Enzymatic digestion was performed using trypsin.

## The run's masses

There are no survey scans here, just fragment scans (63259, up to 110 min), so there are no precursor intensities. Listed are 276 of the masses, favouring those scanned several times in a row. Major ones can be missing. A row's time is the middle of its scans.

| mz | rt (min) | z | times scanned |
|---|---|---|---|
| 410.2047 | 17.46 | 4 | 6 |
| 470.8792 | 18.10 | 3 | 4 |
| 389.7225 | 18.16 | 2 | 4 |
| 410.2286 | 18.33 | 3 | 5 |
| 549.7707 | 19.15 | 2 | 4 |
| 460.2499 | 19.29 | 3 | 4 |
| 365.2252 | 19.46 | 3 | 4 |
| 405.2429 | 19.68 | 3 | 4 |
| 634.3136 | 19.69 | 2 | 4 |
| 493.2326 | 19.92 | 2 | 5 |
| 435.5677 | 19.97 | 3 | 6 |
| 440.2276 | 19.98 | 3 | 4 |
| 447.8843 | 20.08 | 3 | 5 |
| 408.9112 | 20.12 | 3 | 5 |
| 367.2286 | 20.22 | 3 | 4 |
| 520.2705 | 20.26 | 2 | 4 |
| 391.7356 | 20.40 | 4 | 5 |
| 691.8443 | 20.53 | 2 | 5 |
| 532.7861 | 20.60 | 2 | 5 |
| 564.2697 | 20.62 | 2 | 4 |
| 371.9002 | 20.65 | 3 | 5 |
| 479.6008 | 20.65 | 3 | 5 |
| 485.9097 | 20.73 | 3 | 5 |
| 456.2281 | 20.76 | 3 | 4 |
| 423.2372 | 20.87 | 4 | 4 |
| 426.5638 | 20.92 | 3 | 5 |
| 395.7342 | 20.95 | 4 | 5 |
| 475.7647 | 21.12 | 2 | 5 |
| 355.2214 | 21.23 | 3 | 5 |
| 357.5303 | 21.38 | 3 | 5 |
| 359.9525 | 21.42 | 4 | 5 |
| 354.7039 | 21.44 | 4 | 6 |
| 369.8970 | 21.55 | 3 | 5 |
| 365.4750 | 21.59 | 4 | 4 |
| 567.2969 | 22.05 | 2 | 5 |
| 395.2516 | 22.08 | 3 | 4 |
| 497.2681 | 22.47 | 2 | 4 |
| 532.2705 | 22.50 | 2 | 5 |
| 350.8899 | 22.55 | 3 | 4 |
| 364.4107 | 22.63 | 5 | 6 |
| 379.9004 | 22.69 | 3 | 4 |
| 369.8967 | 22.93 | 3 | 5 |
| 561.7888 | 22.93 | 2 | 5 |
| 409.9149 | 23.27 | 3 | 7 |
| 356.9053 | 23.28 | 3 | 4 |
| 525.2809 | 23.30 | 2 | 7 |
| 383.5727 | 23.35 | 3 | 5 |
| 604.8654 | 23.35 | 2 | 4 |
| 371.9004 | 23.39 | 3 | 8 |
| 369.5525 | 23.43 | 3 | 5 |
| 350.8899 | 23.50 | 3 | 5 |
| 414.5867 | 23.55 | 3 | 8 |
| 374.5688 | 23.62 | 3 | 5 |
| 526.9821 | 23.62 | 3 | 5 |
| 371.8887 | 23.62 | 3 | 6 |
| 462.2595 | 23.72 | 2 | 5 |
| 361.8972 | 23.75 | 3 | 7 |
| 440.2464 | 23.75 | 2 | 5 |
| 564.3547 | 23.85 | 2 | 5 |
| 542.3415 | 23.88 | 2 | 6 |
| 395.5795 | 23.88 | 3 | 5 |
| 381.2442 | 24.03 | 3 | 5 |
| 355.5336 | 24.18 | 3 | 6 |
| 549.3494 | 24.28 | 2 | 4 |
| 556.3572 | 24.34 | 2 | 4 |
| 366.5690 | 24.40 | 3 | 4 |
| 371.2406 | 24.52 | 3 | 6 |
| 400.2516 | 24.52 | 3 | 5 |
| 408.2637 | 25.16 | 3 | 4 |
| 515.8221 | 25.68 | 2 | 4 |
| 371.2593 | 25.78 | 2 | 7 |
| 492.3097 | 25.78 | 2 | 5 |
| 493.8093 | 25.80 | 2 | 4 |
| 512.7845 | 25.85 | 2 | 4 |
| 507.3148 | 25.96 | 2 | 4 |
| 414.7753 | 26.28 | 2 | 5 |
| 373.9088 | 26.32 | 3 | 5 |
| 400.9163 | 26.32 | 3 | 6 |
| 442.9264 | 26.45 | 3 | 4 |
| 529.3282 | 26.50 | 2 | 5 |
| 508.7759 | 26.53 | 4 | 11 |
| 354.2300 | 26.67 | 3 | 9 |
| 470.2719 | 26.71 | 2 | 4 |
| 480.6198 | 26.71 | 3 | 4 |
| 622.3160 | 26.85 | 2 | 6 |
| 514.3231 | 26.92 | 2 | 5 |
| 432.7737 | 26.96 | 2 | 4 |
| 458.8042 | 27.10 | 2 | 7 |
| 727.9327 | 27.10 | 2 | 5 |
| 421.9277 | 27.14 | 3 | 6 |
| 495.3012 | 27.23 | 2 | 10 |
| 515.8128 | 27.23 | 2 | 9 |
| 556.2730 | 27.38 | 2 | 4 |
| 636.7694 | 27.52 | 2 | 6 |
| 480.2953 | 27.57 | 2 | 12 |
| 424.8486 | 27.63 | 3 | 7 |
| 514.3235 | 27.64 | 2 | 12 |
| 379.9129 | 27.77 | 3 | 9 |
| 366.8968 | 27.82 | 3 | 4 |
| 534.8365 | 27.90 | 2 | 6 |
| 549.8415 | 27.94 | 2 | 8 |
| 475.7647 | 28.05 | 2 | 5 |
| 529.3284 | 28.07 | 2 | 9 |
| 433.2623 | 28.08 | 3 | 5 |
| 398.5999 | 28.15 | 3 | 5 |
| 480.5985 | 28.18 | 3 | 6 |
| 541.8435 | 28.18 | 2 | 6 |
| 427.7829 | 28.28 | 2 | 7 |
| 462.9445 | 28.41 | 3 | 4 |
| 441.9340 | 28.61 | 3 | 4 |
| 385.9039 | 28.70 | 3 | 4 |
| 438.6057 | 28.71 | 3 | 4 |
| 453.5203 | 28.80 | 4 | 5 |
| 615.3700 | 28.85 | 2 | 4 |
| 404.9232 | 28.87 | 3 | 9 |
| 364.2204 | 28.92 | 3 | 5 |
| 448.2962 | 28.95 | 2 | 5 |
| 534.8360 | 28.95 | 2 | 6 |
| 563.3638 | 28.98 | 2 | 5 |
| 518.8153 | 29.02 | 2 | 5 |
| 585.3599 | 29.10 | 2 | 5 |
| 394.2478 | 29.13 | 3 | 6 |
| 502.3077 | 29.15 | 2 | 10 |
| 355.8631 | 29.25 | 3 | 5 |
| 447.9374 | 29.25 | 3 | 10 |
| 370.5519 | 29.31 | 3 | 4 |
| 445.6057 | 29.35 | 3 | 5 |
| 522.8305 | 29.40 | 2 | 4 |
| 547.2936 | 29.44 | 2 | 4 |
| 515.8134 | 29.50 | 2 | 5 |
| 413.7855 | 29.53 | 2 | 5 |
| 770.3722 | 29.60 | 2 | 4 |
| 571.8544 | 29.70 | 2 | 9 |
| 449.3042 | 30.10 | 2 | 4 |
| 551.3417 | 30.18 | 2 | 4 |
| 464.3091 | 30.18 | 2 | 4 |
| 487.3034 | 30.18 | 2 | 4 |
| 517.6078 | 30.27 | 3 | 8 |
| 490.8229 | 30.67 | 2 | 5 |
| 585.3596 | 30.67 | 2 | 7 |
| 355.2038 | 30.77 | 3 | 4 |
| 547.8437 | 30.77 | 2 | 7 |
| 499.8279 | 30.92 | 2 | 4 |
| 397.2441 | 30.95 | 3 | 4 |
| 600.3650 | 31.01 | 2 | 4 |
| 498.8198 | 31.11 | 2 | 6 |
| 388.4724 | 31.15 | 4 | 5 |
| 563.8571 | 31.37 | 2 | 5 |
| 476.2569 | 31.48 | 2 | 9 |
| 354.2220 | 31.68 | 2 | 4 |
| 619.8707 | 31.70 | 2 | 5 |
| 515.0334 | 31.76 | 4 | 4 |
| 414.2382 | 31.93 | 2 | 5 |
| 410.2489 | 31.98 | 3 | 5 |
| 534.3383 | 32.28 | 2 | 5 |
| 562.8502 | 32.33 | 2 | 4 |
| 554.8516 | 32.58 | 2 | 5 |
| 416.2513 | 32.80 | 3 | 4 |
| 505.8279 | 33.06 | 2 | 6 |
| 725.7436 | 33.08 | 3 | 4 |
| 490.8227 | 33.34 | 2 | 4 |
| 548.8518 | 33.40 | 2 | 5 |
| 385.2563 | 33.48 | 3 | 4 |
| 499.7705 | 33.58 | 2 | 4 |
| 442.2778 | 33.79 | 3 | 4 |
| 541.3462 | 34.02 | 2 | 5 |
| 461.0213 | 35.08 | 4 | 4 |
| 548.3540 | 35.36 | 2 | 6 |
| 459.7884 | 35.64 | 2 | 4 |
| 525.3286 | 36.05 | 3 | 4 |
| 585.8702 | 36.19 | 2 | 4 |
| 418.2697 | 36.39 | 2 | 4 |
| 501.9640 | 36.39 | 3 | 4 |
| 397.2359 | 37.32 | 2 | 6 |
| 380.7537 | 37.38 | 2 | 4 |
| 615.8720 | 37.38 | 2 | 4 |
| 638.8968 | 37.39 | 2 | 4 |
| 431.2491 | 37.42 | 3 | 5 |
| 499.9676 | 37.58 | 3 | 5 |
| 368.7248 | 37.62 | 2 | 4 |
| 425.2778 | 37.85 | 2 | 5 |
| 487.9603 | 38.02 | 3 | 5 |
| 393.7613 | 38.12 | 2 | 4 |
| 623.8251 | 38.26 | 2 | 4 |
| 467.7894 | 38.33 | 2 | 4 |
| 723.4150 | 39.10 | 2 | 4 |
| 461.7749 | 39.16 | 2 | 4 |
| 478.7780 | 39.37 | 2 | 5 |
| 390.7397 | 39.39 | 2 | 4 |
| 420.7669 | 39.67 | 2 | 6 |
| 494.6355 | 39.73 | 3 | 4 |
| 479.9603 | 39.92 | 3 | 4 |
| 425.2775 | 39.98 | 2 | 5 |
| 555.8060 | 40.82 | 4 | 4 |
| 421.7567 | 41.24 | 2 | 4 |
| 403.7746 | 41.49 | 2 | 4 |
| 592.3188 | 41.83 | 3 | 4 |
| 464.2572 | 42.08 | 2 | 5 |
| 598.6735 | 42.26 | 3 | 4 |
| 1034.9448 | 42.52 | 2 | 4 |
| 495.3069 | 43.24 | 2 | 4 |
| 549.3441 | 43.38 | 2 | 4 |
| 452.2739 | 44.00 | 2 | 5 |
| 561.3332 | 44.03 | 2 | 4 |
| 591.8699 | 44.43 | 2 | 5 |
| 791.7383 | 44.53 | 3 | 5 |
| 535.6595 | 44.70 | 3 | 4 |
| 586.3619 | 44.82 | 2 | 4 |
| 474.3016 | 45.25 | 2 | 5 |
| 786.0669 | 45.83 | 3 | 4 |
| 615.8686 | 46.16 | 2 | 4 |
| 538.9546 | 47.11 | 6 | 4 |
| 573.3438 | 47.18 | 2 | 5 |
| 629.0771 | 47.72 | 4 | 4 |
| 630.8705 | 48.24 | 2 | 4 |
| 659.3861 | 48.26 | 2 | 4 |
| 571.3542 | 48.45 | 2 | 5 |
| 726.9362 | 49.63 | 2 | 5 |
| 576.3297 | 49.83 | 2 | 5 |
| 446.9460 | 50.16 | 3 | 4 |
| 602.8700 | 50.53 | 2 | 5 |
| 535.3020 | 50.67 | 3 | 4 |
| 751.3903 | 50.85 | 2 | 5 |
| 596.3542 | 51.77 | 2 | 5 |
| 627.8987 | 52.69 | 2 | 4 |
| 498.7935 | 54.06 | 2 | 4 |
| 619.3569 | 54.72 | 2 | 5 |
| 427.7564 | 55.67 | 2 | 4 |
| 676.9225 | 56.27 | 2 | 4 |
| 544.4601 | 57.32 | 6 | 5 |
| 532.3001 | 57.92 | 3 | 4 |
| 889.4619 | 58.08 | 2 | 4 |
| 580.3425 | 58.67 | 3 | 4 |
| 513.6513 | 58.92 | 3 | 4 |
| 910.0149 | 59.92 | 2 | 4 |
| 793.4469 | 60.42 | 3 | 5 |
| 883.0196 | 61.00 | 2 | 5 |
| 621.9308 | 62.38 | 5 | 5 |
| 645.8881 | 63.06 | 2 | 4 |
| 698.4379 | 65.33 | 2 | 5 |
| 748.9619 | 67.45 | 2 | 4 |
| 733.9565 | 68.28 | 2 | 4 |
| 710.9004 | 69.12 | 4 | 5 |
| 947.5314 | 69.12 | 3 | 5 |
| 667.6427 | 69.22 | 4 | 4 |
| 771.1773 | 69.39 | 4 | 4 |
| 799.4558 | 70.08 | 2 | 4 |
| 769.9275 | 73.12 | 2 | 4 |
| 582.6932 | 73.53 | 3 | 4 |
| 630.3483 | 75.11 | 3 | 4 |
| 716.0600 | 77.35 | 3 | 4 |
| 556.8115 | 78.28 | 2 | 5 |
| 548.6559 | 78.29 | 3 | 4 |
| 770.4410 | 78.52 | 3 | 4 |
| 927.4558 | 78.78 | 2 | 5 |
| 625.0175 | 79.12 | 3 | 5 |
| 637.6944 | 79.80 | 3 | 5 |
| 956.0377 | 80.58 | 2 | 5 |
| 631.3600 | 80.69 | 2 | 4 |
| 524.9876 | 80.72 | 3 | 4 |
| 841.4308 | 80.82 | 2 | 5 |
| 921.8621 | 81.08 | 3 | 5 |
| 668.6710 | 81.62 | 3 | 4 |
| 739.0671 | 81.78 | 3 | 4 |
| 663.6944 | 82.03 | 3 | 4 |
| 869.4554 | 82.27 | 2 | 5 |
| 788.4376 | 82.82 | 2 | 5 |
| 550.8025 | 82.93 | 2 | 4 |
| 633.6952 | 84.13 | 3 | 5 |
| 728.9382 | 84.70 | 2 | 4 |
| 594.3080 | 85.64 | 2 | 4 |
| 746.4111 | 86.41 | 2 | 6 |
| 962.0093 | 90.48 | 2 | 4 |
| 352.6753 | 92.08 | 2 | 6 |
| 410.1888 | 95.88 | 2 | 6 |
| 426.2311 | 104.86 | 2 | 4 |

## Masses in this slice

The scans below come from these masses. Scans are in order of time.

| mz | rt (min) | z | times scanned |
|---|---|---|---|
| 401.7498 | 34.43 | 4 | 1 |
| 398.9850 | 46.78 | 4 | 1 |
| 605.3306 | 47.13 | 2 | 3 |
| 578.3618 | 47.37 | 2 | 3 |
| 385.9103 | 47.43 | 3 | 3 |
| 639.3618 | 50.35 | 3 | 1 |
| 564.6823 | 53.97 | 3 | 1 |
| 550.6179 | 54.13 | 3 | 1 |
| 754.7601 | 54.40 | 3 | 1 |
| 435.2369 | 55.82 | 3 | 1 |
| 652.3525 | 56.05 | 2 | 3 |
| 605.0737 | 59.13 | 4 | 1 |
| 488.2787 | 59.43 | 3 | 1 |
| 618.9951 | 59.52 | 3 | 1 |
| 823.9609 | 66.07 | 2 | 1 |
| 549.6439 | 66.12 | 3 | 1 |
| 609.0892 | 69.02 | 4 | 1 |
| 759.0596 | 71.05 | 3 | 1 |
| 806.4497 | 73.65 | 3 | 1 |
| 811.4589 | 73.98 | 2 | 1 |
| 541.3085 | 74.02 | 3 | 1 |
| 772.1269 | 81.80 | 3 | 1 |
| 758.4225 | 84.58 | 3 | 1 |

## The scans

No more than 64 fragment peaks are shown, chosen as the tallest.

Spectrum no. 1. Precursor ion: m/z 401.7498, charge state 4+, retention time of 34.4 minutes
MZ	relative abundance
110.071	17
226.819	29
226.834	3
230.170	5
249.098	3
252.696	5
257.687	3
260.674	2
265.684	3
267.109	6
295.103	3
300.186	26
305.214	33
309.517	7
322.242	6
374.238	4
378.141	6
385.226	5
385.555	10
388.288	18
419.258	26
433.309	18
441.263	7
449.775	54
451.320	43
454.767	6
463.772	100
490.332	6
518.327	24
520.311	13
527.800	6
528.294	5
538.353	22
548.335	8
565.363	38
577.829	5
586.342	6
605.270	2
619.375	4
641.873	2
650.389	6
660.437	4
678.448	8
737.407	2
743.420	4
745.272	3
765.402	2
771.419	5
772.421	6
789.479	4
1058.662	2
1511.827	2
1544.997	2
Explained peaks:
451.320,y1+
565.363,y2+
678.448,y3+
586.342,y7++
433.309,b1+
660.437,b3+
789.479,b4+
463.772,b5++
309.517,b5+++
520.311,b6++
385.226,b7+++
548.335,y2-NH3+
527.800,y6-H2O++
528.294,y6-NH3++
577.829,y7-NH3++
257.687,b2-H2O++
454.767,b5-H2O++
249.098,int(EH-H2O)
267.109,int(EH)
110.071,immonium H
305.214,intact tag
Putative peptide: (tmtpro)-KVQEHLNK(tmtpro)
Posterior probability: 90%

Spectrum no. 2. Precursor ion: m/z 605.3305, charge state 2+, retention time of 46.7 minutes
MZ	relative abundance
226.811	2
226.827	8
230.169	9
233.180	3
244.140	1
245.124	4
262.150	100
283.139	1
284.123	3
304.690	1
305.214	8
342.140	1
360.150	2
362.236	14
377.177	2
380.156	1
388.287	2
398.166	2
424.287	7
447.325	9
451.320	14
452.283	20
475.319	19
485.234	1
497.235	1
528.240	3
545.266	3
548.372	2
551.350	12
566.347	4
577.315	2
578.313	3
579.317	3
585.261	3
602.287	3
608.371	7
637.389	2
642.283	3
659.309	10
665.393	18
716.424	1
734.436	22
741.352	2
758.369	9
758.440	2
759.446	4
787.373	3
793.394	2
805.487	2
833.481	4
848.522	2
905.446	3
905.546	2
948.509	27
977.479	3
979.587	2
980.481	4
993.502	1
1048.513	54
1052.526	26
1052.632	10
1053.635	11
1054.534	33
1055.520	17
Explained peaks:
262.150,y2+
377.177,y3+
545.266,y5+
602.287,y6+
659.309,y7+
452.283,b1+
551.350,b2+
608.371,b3+
665.393,b4+
833.481,b6+
948.509,b7+
244.140,y2-H2O+
245.124,y2-NH3+
360.150,y3-NH3+
528.240,y5-NH3+
585.261,y6-NH3+
642.283,y7-NH3+
741.352,y8-NH3+
424.287,a1+
805.487,a6+
283.139,int(GGPA)
284.123,int(PAD)
305.214,intact tag
Putative peptide: (tmtpro)-FVGGPADSR
Posterior probability: 99%

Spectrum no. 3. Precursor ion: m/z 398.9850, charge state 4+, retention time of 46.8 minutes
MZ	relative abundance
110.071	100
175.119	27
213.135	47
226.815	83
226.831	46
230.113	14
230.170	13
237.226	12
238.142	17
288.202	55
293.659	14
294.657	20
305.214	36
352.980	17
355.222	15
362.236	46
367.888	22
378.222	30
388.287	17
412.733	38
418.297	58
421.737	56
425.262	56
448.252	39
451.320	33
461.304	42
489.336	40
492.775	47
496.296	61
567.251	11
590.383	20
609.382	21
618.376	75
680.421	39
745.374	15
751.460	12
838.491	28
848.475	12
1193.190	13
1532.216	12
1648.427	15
Explained peaks:
175.119,y1+
288.202,y2+
425.262,y3+
213.135,y3++
496.296,y4+
609.382,y5+
680.421,y6+
751.460,y7+
838.491,y8+
418.297,b1+
489.336,b2+
618.376,b3+
378.222,b4++
421.737,b5++
492.775,b7++
412.733,b5-H2O++
448.252,b6-H2O++
590.383,a3+
230.113,int(SAA)
110.071,immonium H
305.214,intact tag
Putative peptide: (tmtpro)-IAEHSAALAHIR
Posterior probability: 99%

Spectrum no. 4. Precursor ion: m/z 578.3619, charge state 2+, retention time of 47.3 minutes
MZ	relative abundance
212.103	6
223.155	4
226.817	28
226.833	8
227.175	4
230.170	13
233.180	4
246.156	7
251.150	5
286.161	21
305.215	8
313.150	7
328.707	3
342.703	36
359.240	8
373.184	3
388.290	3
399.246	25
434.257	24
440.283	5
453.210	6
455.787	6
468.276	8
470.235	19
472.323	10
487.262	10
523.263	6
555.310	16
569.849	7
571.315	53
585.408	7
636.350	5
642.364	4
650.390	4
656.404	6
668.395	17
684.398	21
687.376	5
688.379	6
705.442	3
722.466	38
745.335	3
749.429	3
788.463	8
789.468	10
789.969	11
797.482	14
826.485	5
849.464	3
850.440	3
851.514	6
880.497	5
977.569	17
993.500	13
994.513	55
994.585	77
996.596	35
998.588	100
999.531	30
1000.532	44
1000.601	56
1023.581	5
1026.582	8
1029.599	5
Explained peaks:
246.156,y2+
359.240,y3+
472.323,y4+
585.408,y5+
722.466,y6+
434.257,b1+
571.315,b2+
684.398,b3+
797.482,b4+
399.246,b4++
455.787,b5++
705.442,y6-NH3+
656.404,a3+
569.849,precursor-NH3++
305.215,intact tag
Putative peptide: (tmtpro)-EHILLAR
Posterior probability: 95%

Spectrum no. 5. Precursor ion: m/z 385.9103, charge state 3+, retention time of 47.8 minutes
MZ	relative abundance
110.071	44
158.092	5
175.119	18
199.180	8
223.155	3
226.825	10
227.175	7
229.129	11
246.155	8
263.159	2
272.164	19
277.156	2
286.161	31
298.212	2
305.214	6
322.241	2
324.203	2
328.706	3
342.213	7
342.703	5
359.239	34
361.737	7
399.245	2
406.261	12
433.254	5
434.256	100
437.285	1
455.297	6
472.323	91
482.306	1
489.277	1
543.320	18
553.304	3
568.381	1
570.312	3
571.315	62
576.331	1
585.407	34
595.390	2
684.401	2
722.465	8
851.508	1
Same neutral mass as scan 4, at another charge and at about the same time. Shared peaks include that scan's b2+, b3+, b4++, y2+, y3+, y4+, y5+ and y6+.
Explained peaks:
175.119,y1+
246.155,y2+
359.239,y3+
472.323,y4+
585.407,y5+
722.465,y6+
361.737,y6++
434.256,b1+
571.315,b2+
286.161,b2++
684.401,b3+
342.703,b3++
399.245,b4++
158.092,y1-NH3+
229.129,y2-NH3+
342.213,y3-NH3+
455.297,y4-NH3+
568.381,y5-NH3+
553.304,b2-H2O+
277.156,b2-H2O++
406.261,a1+
543.320,a2+
199.180,int(IL-CO)
227.175,int(IL)
298.212,int(LLA)
110.071,immonium H
305.214,intact tag
Putative peptide: (tmtpro)-EHILLAR
Posterior probability: 99%

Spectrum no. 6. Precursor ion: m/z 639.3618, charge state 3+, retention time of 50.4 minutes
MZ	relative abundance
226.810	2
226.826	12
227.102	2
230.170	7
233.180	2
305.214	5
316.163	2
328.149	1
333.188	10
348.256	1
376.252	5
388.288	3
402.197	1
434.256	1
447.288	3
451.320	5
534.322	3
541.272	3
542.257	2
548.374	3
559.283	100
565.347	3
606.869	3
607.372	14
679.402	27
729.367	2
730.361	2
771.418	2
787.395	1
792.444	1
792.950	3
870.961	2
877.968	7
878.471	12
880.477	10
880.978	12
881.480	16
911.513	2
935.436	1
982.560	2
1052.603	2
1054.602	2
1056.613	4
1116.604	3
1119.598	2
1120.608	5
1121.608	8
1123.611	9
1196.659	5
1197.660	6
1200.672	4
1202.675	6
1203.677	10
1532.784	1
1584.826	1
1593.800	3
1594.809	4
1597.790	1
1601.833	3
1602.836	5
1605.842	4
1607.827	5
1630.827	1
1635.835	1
Explained peaks:
333.188,y3+
559.283,y5+
787.395,y7+
376.252,b1+
447.288,b2+
534.322,b3+
565.347,b5++
679.402,b7++
792.444,b9++
316.163,y3-NH3+
541.272,y5-H2O+
542.257,y5-NH3+
1202.675,y8-NH3+
348.256,a1+
227.102,int(PE)
328.149,int(PET)
305.214,intact tag
Putative peptide: (tmtpro)-AASYK(tmtpro)LDPETGR
Posterior probability: 99%

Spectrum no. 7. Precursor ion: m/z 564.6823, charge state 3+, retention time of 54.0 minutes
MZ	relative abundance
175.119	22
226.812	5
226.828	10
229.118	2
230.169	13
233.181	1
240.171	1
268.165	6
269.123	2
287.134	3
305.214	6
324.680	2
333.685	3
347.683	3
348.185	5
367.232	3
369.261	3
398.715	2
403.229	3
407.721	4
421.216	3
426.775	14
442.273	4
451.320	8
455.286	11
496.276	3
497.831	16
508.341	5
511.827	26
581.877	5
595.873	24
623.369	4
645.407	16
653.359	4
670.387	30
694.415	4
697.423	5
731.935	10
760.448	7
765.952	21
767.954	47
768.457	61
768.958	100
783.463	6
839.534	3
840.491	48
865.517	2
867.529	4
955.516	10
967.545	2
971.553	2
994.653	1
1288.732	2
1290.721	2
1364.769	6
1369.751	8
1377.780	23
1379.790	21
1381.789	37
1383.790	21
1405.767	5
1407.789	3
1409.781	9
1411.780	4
Explained peaks:
175.119,y1+
403.229,y3+
670.387,y6+
840.491,y8+
955.516,y9+
369.261,b1++
426.775,b2++
455.286,b3++
511.827,b4++
595.873,b6++
645.407,b7++
287.134,y2-NH3+
653.359,y6-NH3+
268.165,int(GIP)
367.232,int(PAVV)
496.276,int(PAVVE)
305.214,intact tag
Putative peptide: (tmtpro)-K(tmtpro)DGIPAVVER
Posterior probability: 99%

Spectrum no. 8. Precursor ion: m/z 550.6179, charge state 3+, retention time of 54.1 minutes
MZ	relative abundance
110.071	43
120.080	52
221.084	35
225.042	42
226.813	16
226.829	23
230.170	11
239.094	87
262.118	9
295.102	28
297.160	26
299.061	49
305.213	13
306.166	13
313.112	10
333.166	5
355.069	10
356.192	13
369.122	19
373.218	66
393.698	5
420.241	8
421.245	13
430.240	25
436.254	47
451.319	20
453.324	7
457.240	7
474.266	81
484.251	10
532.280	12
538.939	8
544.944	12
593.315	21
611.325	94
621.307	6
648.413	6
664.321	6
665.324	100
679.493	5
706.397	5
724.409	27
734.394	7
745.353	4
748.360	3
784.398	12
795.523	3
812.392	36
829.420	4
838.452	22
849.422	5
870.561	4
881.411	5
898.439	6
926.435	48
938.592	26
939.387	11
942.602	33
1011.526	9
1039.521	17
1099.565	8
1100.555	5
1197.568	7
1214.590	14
Explained peaks:
373.218,y3+
474.266,y4+
611.325,y5+
306.166,y5++
724.409,y6+
838.452,y7+
1099.565,y9+
1214.590,y10+
436.254,b1+
665.324,b3+
812.392,b4+
926.435,b5+
1039.521,b6+
356.192,y3-NH3+
457.240,y4-NH3+
593.315,y5-H2O+
297.160,y5-H2O++
706.397,y6-H2O+
1197.568,y10-NH3+
784.398,a4+
898.439,a5+
1011.526,a6+
544.944,precursor-NH3+++
262.118,int(NF)
110.071,immonium H
120.080,immonium F
305.213,intact tag
Putative peptide: (tmtpro)-MN(deam)NFNLHTPTR
Posterior probability: 55%
Could also be: (tmtpro)-MNN(deam)FNLHTPTR (prob. 40%)
The peaks do not settle the modification site.

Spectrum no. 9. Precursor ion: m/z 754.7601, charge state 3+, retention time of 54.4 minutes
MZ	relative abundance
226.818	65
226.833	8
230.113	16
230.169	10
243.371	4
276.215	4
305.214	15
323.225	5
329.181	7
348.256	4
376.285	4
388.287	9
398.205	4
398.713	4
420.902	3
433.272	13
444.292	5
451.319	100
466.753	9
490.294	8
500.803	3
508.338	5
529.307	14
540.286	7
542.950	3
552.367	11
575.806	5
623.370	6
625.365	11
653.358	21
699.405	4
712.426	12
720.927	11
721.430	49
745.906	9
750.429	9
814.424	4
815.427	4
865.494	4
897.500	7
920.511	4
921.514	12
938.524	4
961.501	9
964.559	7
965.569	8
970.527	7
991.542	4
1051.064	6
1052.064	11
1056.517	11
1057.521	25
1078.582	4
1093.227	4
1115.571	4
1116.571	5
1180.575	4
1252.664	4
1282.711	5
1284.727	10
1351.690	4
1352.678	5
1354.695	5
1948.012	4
Explained peaks: no assignments
Putative peptide: no reliable match

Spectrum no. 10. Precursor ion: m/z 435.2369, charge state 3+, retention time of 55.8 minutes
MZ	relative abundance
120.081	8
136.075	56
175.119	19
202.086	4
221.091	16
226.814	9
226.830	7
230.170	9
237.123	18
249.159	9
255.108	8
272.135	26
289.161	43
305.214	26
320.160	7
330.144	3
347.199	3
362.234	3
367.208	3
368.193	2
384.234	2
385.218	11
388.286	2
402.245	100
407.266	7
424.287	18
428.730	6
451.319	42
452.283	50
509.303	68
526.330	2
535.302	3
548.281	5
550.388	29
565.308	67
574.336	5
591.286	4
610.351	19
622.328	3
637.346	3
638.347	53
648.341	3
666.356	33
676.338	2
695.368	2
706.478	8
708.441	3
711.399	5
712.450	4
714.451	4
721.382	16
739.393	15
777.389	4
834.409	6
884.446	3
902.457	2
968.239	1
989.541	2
Explained peaks:
175.119,y1+
289.161,y2+
402.245,y3+
565.308,y4+
666.356,y5+
452.283,b1+
509.303,b2+
638.347,b3+
739.393,b4+
902.457,b5+
272.135,y2-NH3+
384.234,y3-H2O+
385.218,y3-NH3+
548.281,y4-NH3+
648.341,y5-H2O+
777.389,y6-H2O+
834.409,y7-H2O+
721.382,b4-H2O+
884.446,b5-H2O+
424.287,a1+
610.351,a3+
711.399,a4+
120.081,immonium F
136.075,immonium Y
305.214,intact tag
Putative peptide: (tmtpro)-FGETYINR
Posterior probability: 99%

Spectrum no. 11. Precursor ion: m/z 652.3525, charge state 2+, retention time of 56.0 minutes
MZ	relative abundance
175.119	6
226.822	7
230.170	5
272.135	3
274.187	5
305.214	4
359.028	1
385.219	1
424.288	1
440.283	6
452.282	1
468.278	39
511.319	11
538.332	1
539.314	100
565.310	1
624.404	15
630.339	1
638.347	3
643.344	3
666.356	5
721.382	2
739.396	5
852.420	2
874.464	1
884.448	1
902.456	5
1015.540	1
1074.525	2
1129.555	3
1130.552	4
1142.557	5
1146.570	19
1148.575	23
Same neutral mass as scan 10, at another charge and at about the same time. The peaks in common include that scan's b1+, b3+, b4+, b5+, y1+, y4+ and y5+.
Explained peaks:
175.119,y1+
565.310,y4+
666.356,y5+
852.420,y7+
452.282,b1+
638.347,b3+
739.396,b4+
902.456,b5+
1015.540,b6+
272.135,y2-NH3+
385.219,y3-NH3+
721.382,b4-H2O+
884.448,b5-H2O+
424.288,a1+
874.464,a5+
643.344,precursor-H2O++
305.214,intact tag
Putative peptide: (tmtpro)-FGETYINR
Posterior probability: 90%

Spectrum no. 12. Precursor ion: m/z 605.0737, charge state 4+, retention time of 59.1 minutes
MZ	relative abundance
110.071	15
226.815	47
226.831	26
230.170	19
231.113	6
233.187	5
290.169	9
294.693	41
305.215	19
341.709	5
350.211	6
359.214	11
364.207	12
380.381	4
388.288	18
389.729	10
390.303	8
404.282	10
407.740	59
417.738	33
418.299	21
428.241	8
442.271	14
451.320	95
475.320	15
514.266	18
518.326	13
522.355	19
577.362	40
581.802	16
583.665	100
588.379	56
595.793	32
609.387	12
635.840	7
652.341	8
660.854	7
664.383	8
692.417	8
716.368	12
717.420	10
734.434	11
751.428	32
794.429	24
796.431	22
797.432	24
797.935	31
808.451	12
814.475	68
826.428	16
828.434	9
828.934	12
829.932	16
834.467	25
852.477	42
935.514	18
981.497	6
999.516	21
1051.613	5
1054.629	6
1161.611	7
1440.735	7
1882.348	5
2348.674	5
Explained peaks:
451.320,y1+
522.355,y2+
609.387,y3+
442.271,b1+
290.169,b2++
692.417,b3+
428.241,b4++
514.266,b6++
595.793,b7++
652.341,b8++
716.368,b9++
110.071,immonium H
305.215,intact tag
Putative peptide: (tmtpro)-HHLYN(deam)GYLQVDYSAK(tmtpro)
Posterior probability: 95%

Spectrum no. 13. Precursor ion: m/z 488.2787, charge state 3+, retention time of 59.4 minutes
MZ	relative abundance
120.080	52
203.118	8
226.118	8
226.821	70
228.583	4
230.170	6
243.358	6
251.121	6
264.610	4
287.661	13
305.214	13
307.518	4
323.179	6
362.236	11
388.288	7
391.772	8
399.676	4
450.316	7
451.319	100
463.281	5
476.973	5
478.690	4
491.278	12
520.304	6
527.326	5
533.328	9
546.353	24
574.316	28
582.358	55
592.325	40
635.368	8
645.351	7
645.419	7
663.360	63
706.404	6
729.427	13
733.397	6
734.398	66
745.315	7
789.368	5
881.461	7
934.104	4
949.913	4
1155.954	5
Explained peaks:
451.319,y1+
582.358,y2+
729.427,y3+
362.236,b1+
491.278,b2+
592.325,b3+
663.360,b4+
734.398,b5+
881.461,b6+
574.316,b3-H2O+
645.351,b4-H2O+
463.281,a2+
635.368,a4+
706.404,a5+
120.080,immonium F
305.214,intact tag
Putative peptide: (tmtpro)-GETAAFMK(tmtpro)
Posterior probability: 99%

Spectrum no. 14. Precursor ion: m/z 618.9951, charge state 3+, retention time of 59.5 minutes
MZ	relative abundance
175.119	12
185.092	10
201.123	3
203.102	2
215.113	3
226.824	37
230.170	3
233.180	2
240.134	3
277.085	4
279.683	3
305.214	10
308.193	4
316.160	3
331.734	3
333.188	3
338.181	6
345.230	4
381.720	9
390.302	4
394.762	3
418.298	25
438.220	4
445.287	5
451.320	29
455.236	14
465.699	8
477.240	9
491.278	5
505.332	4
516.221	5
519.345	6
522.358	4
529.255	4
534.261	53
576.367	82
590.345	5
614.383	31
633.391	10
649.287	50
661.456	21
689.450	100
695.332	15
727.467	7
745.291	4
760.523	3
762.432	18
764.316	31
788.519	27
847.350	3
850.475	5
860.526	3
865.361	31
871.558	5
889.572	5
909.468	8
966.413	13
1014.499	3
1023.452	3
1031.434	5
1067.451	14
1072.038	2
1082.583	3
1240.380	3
Explained peaks:
175.119,y1+
333.188,y3+
477.240,y5+
534.261,y6+
649.287,y7+
764.316,y8+
865.361,y9+
966.413,y10+
1067.451,y11+
418.298,b1+
519.345,b2+
576.367,b3+
689.450,b4+
788.519,b5+
889.572,b6+
215.113,y2-NH3+
316.160,y3-NH3+
847.350,y9-H2O+
871.558,b6-H2O+
390.302,a1+
661.456,a4+
760.523,a5+
185.092,int(TT-H2O)
201.123,int(VT)
203.102,int(TT)
305.214,intact tag
Putative peptide: (tmtpro)-LTGIVTTTDN(deam)GGSTGR
Posterior probability: 99%

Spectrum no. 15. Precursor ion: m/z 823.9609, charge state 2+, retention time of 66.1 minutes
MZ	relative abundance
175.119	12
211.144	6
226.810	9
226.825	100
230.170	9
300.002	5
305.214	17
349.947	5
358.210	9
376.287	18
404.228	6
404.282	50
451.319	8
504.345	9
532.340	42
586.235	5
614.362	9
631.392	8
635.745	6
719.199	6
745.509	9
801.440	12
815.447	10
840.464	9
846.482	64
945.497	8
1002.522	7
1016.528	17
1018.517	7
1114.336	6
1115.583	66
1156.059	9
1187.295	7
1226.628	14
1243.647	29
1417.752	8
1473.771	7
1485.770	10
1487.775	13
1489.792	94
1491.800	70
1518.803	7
Explained peaks:
175.119,y1+
631.392,y5+
846.482,y8+
1115.583,y11+
1243.647,y12+
404.282,b1+
532.340,b2+
801.440,b5+
945.497,b7+
1016.528,b8+
404.228,y3-NH3+
614.362,y5-NH3+
376.287,a1+
504.345,a2+
815.447,precursor-NH3++
211.144,int(PL)
358.210,int(PLF)
305.214,intact tag
Putative peptide: (tmtpro)-VQPGDSGAPLFVR
Posterior probability: 99%

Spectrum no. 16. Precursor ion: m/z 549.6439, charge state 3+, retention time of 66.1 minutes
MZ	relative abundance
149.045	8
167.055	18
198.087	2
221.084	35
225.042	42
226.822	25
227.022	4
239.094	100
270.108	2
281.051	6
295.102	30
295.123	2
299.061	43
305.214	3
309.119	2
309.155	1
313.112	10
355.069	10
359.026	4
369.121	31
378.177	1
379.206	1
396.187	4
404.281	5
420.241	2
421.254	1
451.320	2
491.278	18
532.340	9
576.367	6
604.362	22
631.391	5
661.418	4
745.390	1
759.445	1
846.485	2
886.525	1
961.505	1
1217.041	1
The same neutral mass as scan 15, at another charge and at about the same time. Shared peaks include scan 15's b1+, b2+, y5+ and y8+.
Explained peaks:
421.254,y3+
631.391,y5+
759.445,y7+
846.485,y8+
961.505,y9+
404.281,b1+
532.340,b2+
305.214,intact tag
Putative peptide: (tmtpro)-VQPGDSGAPLFVR
Posterior probability: 90%

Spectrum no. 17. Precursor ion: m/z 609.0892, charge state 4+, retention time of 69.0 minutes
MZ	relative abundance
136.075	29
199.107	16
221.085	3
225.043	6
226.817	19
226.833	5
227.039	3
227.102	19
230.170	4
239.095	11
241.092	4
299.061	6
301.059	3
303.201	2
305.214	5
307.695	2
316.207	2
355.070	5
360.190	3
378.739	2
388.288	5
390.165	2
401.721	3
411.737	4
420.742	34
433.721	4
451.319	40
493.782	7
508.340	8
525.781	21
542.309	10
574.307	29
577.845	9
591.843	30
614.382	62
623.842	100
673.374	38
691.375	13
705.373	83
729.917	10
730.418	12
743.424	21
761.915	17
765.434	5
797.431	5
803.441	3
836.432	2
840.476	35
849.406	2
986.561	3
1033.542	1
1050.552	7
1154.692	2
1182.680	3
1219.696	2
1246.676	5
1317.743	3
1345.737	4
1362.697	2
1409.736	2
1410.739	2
Explained peaks:
451.319,y1+
614.382,y2+
307.695,y2++
743.424,y3+
840.476,y4+
420.742,y4++
433.721,b4++
1050.552,b6+
525.781,b6++
574.307,b7++
1246.676,b8+
623.842,b8++
1409.736,b9+
705.373,b9++
761.915,b10++
797.431,b11++
411.737,y4-H2O++
360.190,b3-H2O++
849.406,b4-NH3+
986.561,b6-CH4SO+
1182.680,b8-CH4SO+
1345.737,b9-CH4SO+
199.107,int(PE-CO)
227.102,int(PE)
390.165,int(PEY)
136.075,immonium Y
305.214,intact tag
1410.739,b9+ isotope
Putative peptide: (tmtpro)-M(ox)REEIAPVYLAPEYK(tmtpro)
Posterior probability: 99%

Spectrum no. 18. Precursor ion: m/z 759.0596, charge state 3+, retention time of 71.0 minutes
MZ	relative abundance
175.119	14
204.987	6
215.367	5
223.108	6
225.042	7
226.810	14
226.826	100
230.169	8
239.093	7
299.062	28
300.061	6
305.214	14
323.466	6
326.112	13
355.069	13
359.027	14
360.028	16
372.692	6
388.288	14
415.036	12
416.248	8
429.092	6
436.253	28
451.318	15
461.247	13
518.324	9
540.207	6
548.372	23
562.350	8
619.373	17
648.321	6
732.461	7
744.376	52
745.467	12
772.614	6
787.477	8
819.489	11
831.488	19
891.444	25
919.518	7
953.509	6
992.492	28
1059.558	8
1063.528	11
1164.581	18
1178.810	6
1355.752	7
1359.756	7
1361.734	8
Explained peaks:
175.119,y1+
461.247,y5+
744.376,y7+
372.692,y7++
891.444,y8+
992.492,y9+
1063.528,y10+
1164.581,y11+
562.350,b2+
619.373,b3+
732.461,b4+
819.489,b5+
305.214,intact tag
Putative peptide: EK(tmtpro)GISYETATFPWAASGR
Posterior probability: 99%

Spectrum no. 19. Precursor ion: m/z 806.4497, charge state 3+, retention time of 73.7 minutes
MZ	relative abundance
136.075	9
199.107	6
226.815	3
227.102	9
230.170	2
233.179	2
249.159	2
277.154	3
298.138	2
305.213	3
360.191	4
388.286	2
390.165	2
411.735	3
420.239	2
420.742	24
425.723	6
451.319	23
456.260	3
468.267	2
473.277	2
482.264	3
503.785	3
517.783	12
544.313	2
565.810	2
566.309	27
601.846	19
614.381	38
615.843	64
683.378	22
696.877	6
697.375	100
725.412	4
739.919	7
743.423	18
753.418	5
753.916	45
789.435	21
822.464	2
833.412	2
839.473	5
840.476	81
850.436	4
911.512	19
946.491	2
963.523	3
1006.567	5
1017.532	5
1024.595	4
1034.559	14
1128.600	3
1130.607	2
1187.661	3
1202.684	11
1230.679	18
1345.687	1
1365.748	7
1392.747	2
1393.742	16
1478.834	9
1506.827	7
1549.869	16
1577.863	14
Relative to scan 17, this peptide measures about 16.00 Da lighter. The peaks in common include that scan's y1+, y2+, y3+, y4+ and y4++. Shifted by that mass, divided by the ion's charge: that scan's b4++ to 425.723, b6+ to 1034.559, b6++ to 517.783, b7++ to 566.309, b8+ to 1230.679.
Explained peaks:
451.319,y1+
614.381,y2+
743.423,y3+
840.476,y4+
420.742,y4++
911.512,y5+
456.260,y5++
1024.595,y6+
1187.661,y7+
850.436,b4+
425.723,b4++
963.523,b5+
482.264,b5++
1034.559,b6+
517.783,b6++
566.309,b7++
1230.679,b8+
615.843,b8++
1393.742,b9+
697.375,b9++
1506.827,b10+
753.916,b10++
1577.863,b11+
789.435,b11++
725.412,y3-H2O+
822.464,y4-H2O+
411.735,y4-H2O++
833.412,b4-NH3+
946.491,b5-NH3+
1017.532,b6-NH3+
1006.567,a6+
1202.684,a8+
1365.748,a9+
1478.834,a10+
1549.869,a11+
199.107,int(PE-CO)
227.102,int(PE)
249.159,int(YL-CO)
277.154,int(YL)
298.138,int(APE)
360.191,int(PVY)
390.165,int(PEY)
473.277,int(PVYL)
544.313,int(PVYLA)
136.075,immonium Y
305.213,intact tag
Putative peptide: (tmtpro)-MREEIAPVYLAPEYK(tmtpro)
Posterior probability: 99%

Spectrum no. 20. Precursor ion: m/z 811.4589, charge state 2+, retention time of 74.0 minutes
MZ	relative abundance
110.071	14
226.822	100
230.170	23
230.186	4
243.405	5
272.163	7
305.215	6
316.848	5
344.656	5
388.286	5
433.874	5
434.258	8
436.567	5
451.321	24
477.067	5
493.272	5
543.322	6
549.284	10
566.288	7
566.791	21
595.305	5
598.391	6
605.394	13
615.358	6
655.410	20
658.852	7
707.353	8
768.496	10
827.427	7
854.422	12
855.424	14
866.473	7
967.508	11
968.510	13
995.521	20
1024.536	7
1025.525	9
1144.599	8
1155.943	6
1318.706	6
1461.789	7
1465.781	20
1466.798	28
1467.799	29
Explained peaks:
451.321,y1+
598.391,y2+
655.410,y3+
768.496,y4+
434.258,b1+
549.284,b2+
707.353,b4+
854.422,b5+
967.508,b6+
1024.536,b7+
305.215,intact tag
968.510,b6+ isotope
Putative peptide: (tmtpro)-EDTGFIGFK(tmtpro)
Posterior probability: 99%

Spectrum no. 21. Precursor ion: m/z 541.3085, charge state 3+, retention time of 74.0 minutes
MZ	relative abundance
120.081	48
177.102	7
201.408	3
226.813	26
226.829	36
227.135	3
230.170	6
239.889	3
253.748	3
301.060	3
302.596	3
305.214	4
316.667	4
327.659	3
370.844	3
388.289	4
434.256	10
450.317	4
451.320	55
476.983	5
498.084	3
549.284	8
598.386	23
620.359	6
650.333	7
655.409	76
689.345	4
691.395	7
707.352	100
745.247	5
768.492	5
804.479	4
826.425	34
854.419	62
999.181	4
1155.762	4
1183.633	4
Same neutral mass as scan 20, in a different charge state and at about the same time. Shared peaks include that scan's b1+, b2+, b4+, b5+, y1+, y2+, y3+ and y4+.
Explained peaks:
451.320,y1+
598.386,y2+
655.409,y3+
768.492,y4+
434.256,b1+
549.284,b2+
650.333,b3+
707.352,b4+
854.419,b5+
689.345,b4-H2O+
826.425,a5+
120.081,immonium F
305.214,intact tag
Putative peptide: (tmtpro)-EDTGFIGFK(tmtpro)
Posterior probability: 99%

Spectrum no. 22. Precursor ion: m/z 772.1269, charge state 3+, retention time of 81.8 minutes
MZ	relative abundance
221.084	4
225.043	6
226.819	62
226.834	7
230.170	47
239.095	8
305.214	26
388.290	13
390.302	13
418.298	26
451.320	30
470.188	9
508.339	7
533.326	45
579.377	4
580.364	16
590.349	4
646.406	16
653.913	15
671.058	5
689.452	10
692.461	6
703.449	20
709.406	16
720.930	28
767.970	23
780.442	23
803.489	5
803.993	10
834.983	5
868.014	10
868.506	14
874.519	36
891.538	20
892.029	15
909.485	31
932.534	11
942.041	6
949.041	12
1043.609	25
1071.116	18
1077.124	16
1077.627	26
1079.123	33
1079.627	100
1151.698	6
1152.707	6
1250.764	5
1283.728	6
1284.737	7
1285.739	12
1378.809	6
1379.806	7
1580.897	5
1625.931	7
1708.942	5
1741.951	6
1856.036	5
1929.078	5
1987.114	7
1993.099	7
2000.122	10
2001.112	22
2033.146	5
Explained peaks:
451.320,y1+
580.364,y2+
709.406,y3+
780.442,y4+
909.485,y5+
720.930,y7++
834.983,y9++
949.041,y11++
418.298,b1+
533.326,b2+
646.406,b3+
874.519,b5+
653.913,b6++
703.449,b7++
767.970,b8++
803.489,b9++
868.014,b10++
932.534,b11++
390.302,a1+
305.214,intact tag
Putative peptide: (tmtpro)-IDLLDK(tmtpro)VEAEEK(tmtpro)
Posterior probability: 99%

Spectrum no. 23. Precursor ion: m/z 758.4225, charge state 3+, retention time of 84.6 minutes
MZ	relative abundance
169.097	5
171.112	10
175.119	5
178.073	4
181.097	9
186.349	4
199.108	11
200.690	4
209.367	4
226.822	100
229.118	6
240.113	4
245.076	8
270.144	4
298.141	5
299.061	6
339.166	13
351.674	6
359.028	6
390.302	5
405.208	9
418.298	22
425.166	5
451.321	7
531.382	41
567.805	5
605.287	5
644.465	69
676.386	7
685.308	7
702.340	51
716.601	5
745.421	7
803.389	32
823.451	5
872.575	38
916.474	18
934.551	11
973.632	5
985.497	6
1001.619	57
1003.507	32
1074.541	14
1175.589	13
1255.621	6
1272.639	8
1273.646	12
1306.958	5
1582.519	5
Explained peaks:
175.119,y1+
405.208,y3+
605.287,y5+
702.340,y6+
351.674,y6++
803.389,y7+
916.474,y8+
1003.507,y9+
1074.541,y10+
1175.589,y11+
1272.639,y12+
418.298,b1+
531.382,b2+
644.465,b3+
872.575,b5+
1001.619,b6+
685.308,y6-NH3+
985.497,y9-H2O+
1255.621,y12-NH3+
390.302,a1+
169.097,int(PA)
171.112,int(PT-CO)
181.097,int(PT-H2O)
199.108,int(PT)
229.118,int(LD)
245.076,int(DE)
270.144,int(PTA)
298.141,int(PAE)
1273.646,y12+ isotope
Putative peptide: (tmtpro)-ILILDEPTASLTPAETER
Posterior probability: 99%

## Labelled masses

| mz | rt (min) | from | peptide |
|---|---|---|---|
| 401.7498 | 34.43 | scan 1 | (tmtpro)-KVQEHLNK(tmtpro) |
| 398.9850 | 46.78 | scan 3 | (tmtpro)-IAEHSAALAHIR |
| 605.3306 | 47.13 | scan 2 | (tmtpro)-FVGGPADSR |
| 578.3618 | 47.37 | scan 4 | (tmtpro)-EHILLAR |
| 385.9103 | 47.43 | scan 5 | (tmtpro)-EHILLAR |
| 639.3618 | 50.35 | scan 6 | (tmtpro)-AASYK(tmtpro)LDPETGR |
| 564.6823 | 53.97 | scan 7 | (tmtpro)-K(tmtpro)DGIPAVVER |
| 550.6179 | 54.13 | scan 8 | (tmtpro)-MN(deam)NFNLHTPTR (site uncertain) |
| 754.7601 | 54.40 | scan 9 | unknown |
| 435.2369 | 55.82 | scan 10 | (tmtpro)-FGETYINR |
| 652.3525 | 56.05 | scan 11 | (tmtpro)-FGETYINR |
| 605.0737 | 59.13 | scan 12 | (tmtpro)-HHLYN(deam)GYLQVDYSAK(tmtpro) |
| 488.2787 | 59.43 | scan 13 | (tmtpro)-GETAAFMK(tmtpro) |
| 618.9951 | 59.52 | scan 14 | (tmtpro)-LTGIVTTTDN(deam)GGSTGR |
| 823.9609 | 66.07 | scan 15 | (tmtpro)-VQPGDSGAPLFVR |
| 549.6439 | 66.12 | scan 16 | (tmtpro)-VQPGDSGAPLFVR |
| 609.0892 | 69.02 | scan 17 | (tmtpro)-M(ox)REEIAPVYLAPEYK(tmtpro) |
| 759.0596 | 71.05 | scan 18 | EK(tmtpro)GISYETATFPWAASGR |
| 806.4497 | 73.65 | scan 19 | (tmtpro)-MREEIAPVYLAPEYK(tmtpro) |
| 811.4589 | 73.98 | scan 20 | (tmtpro)-EDTGFIGFK(tmtpro) |
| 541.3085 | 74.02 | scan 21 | (tmtpro)-EDTGFIGFK(tmtpro) |
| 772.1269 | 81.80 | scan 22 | (tmtpro)-IDLLDK(tmtpro)VEAEEK(tmtpro) |
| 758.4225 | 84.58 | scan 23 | (tmtpro)-ILILDEPTASLTPAETER |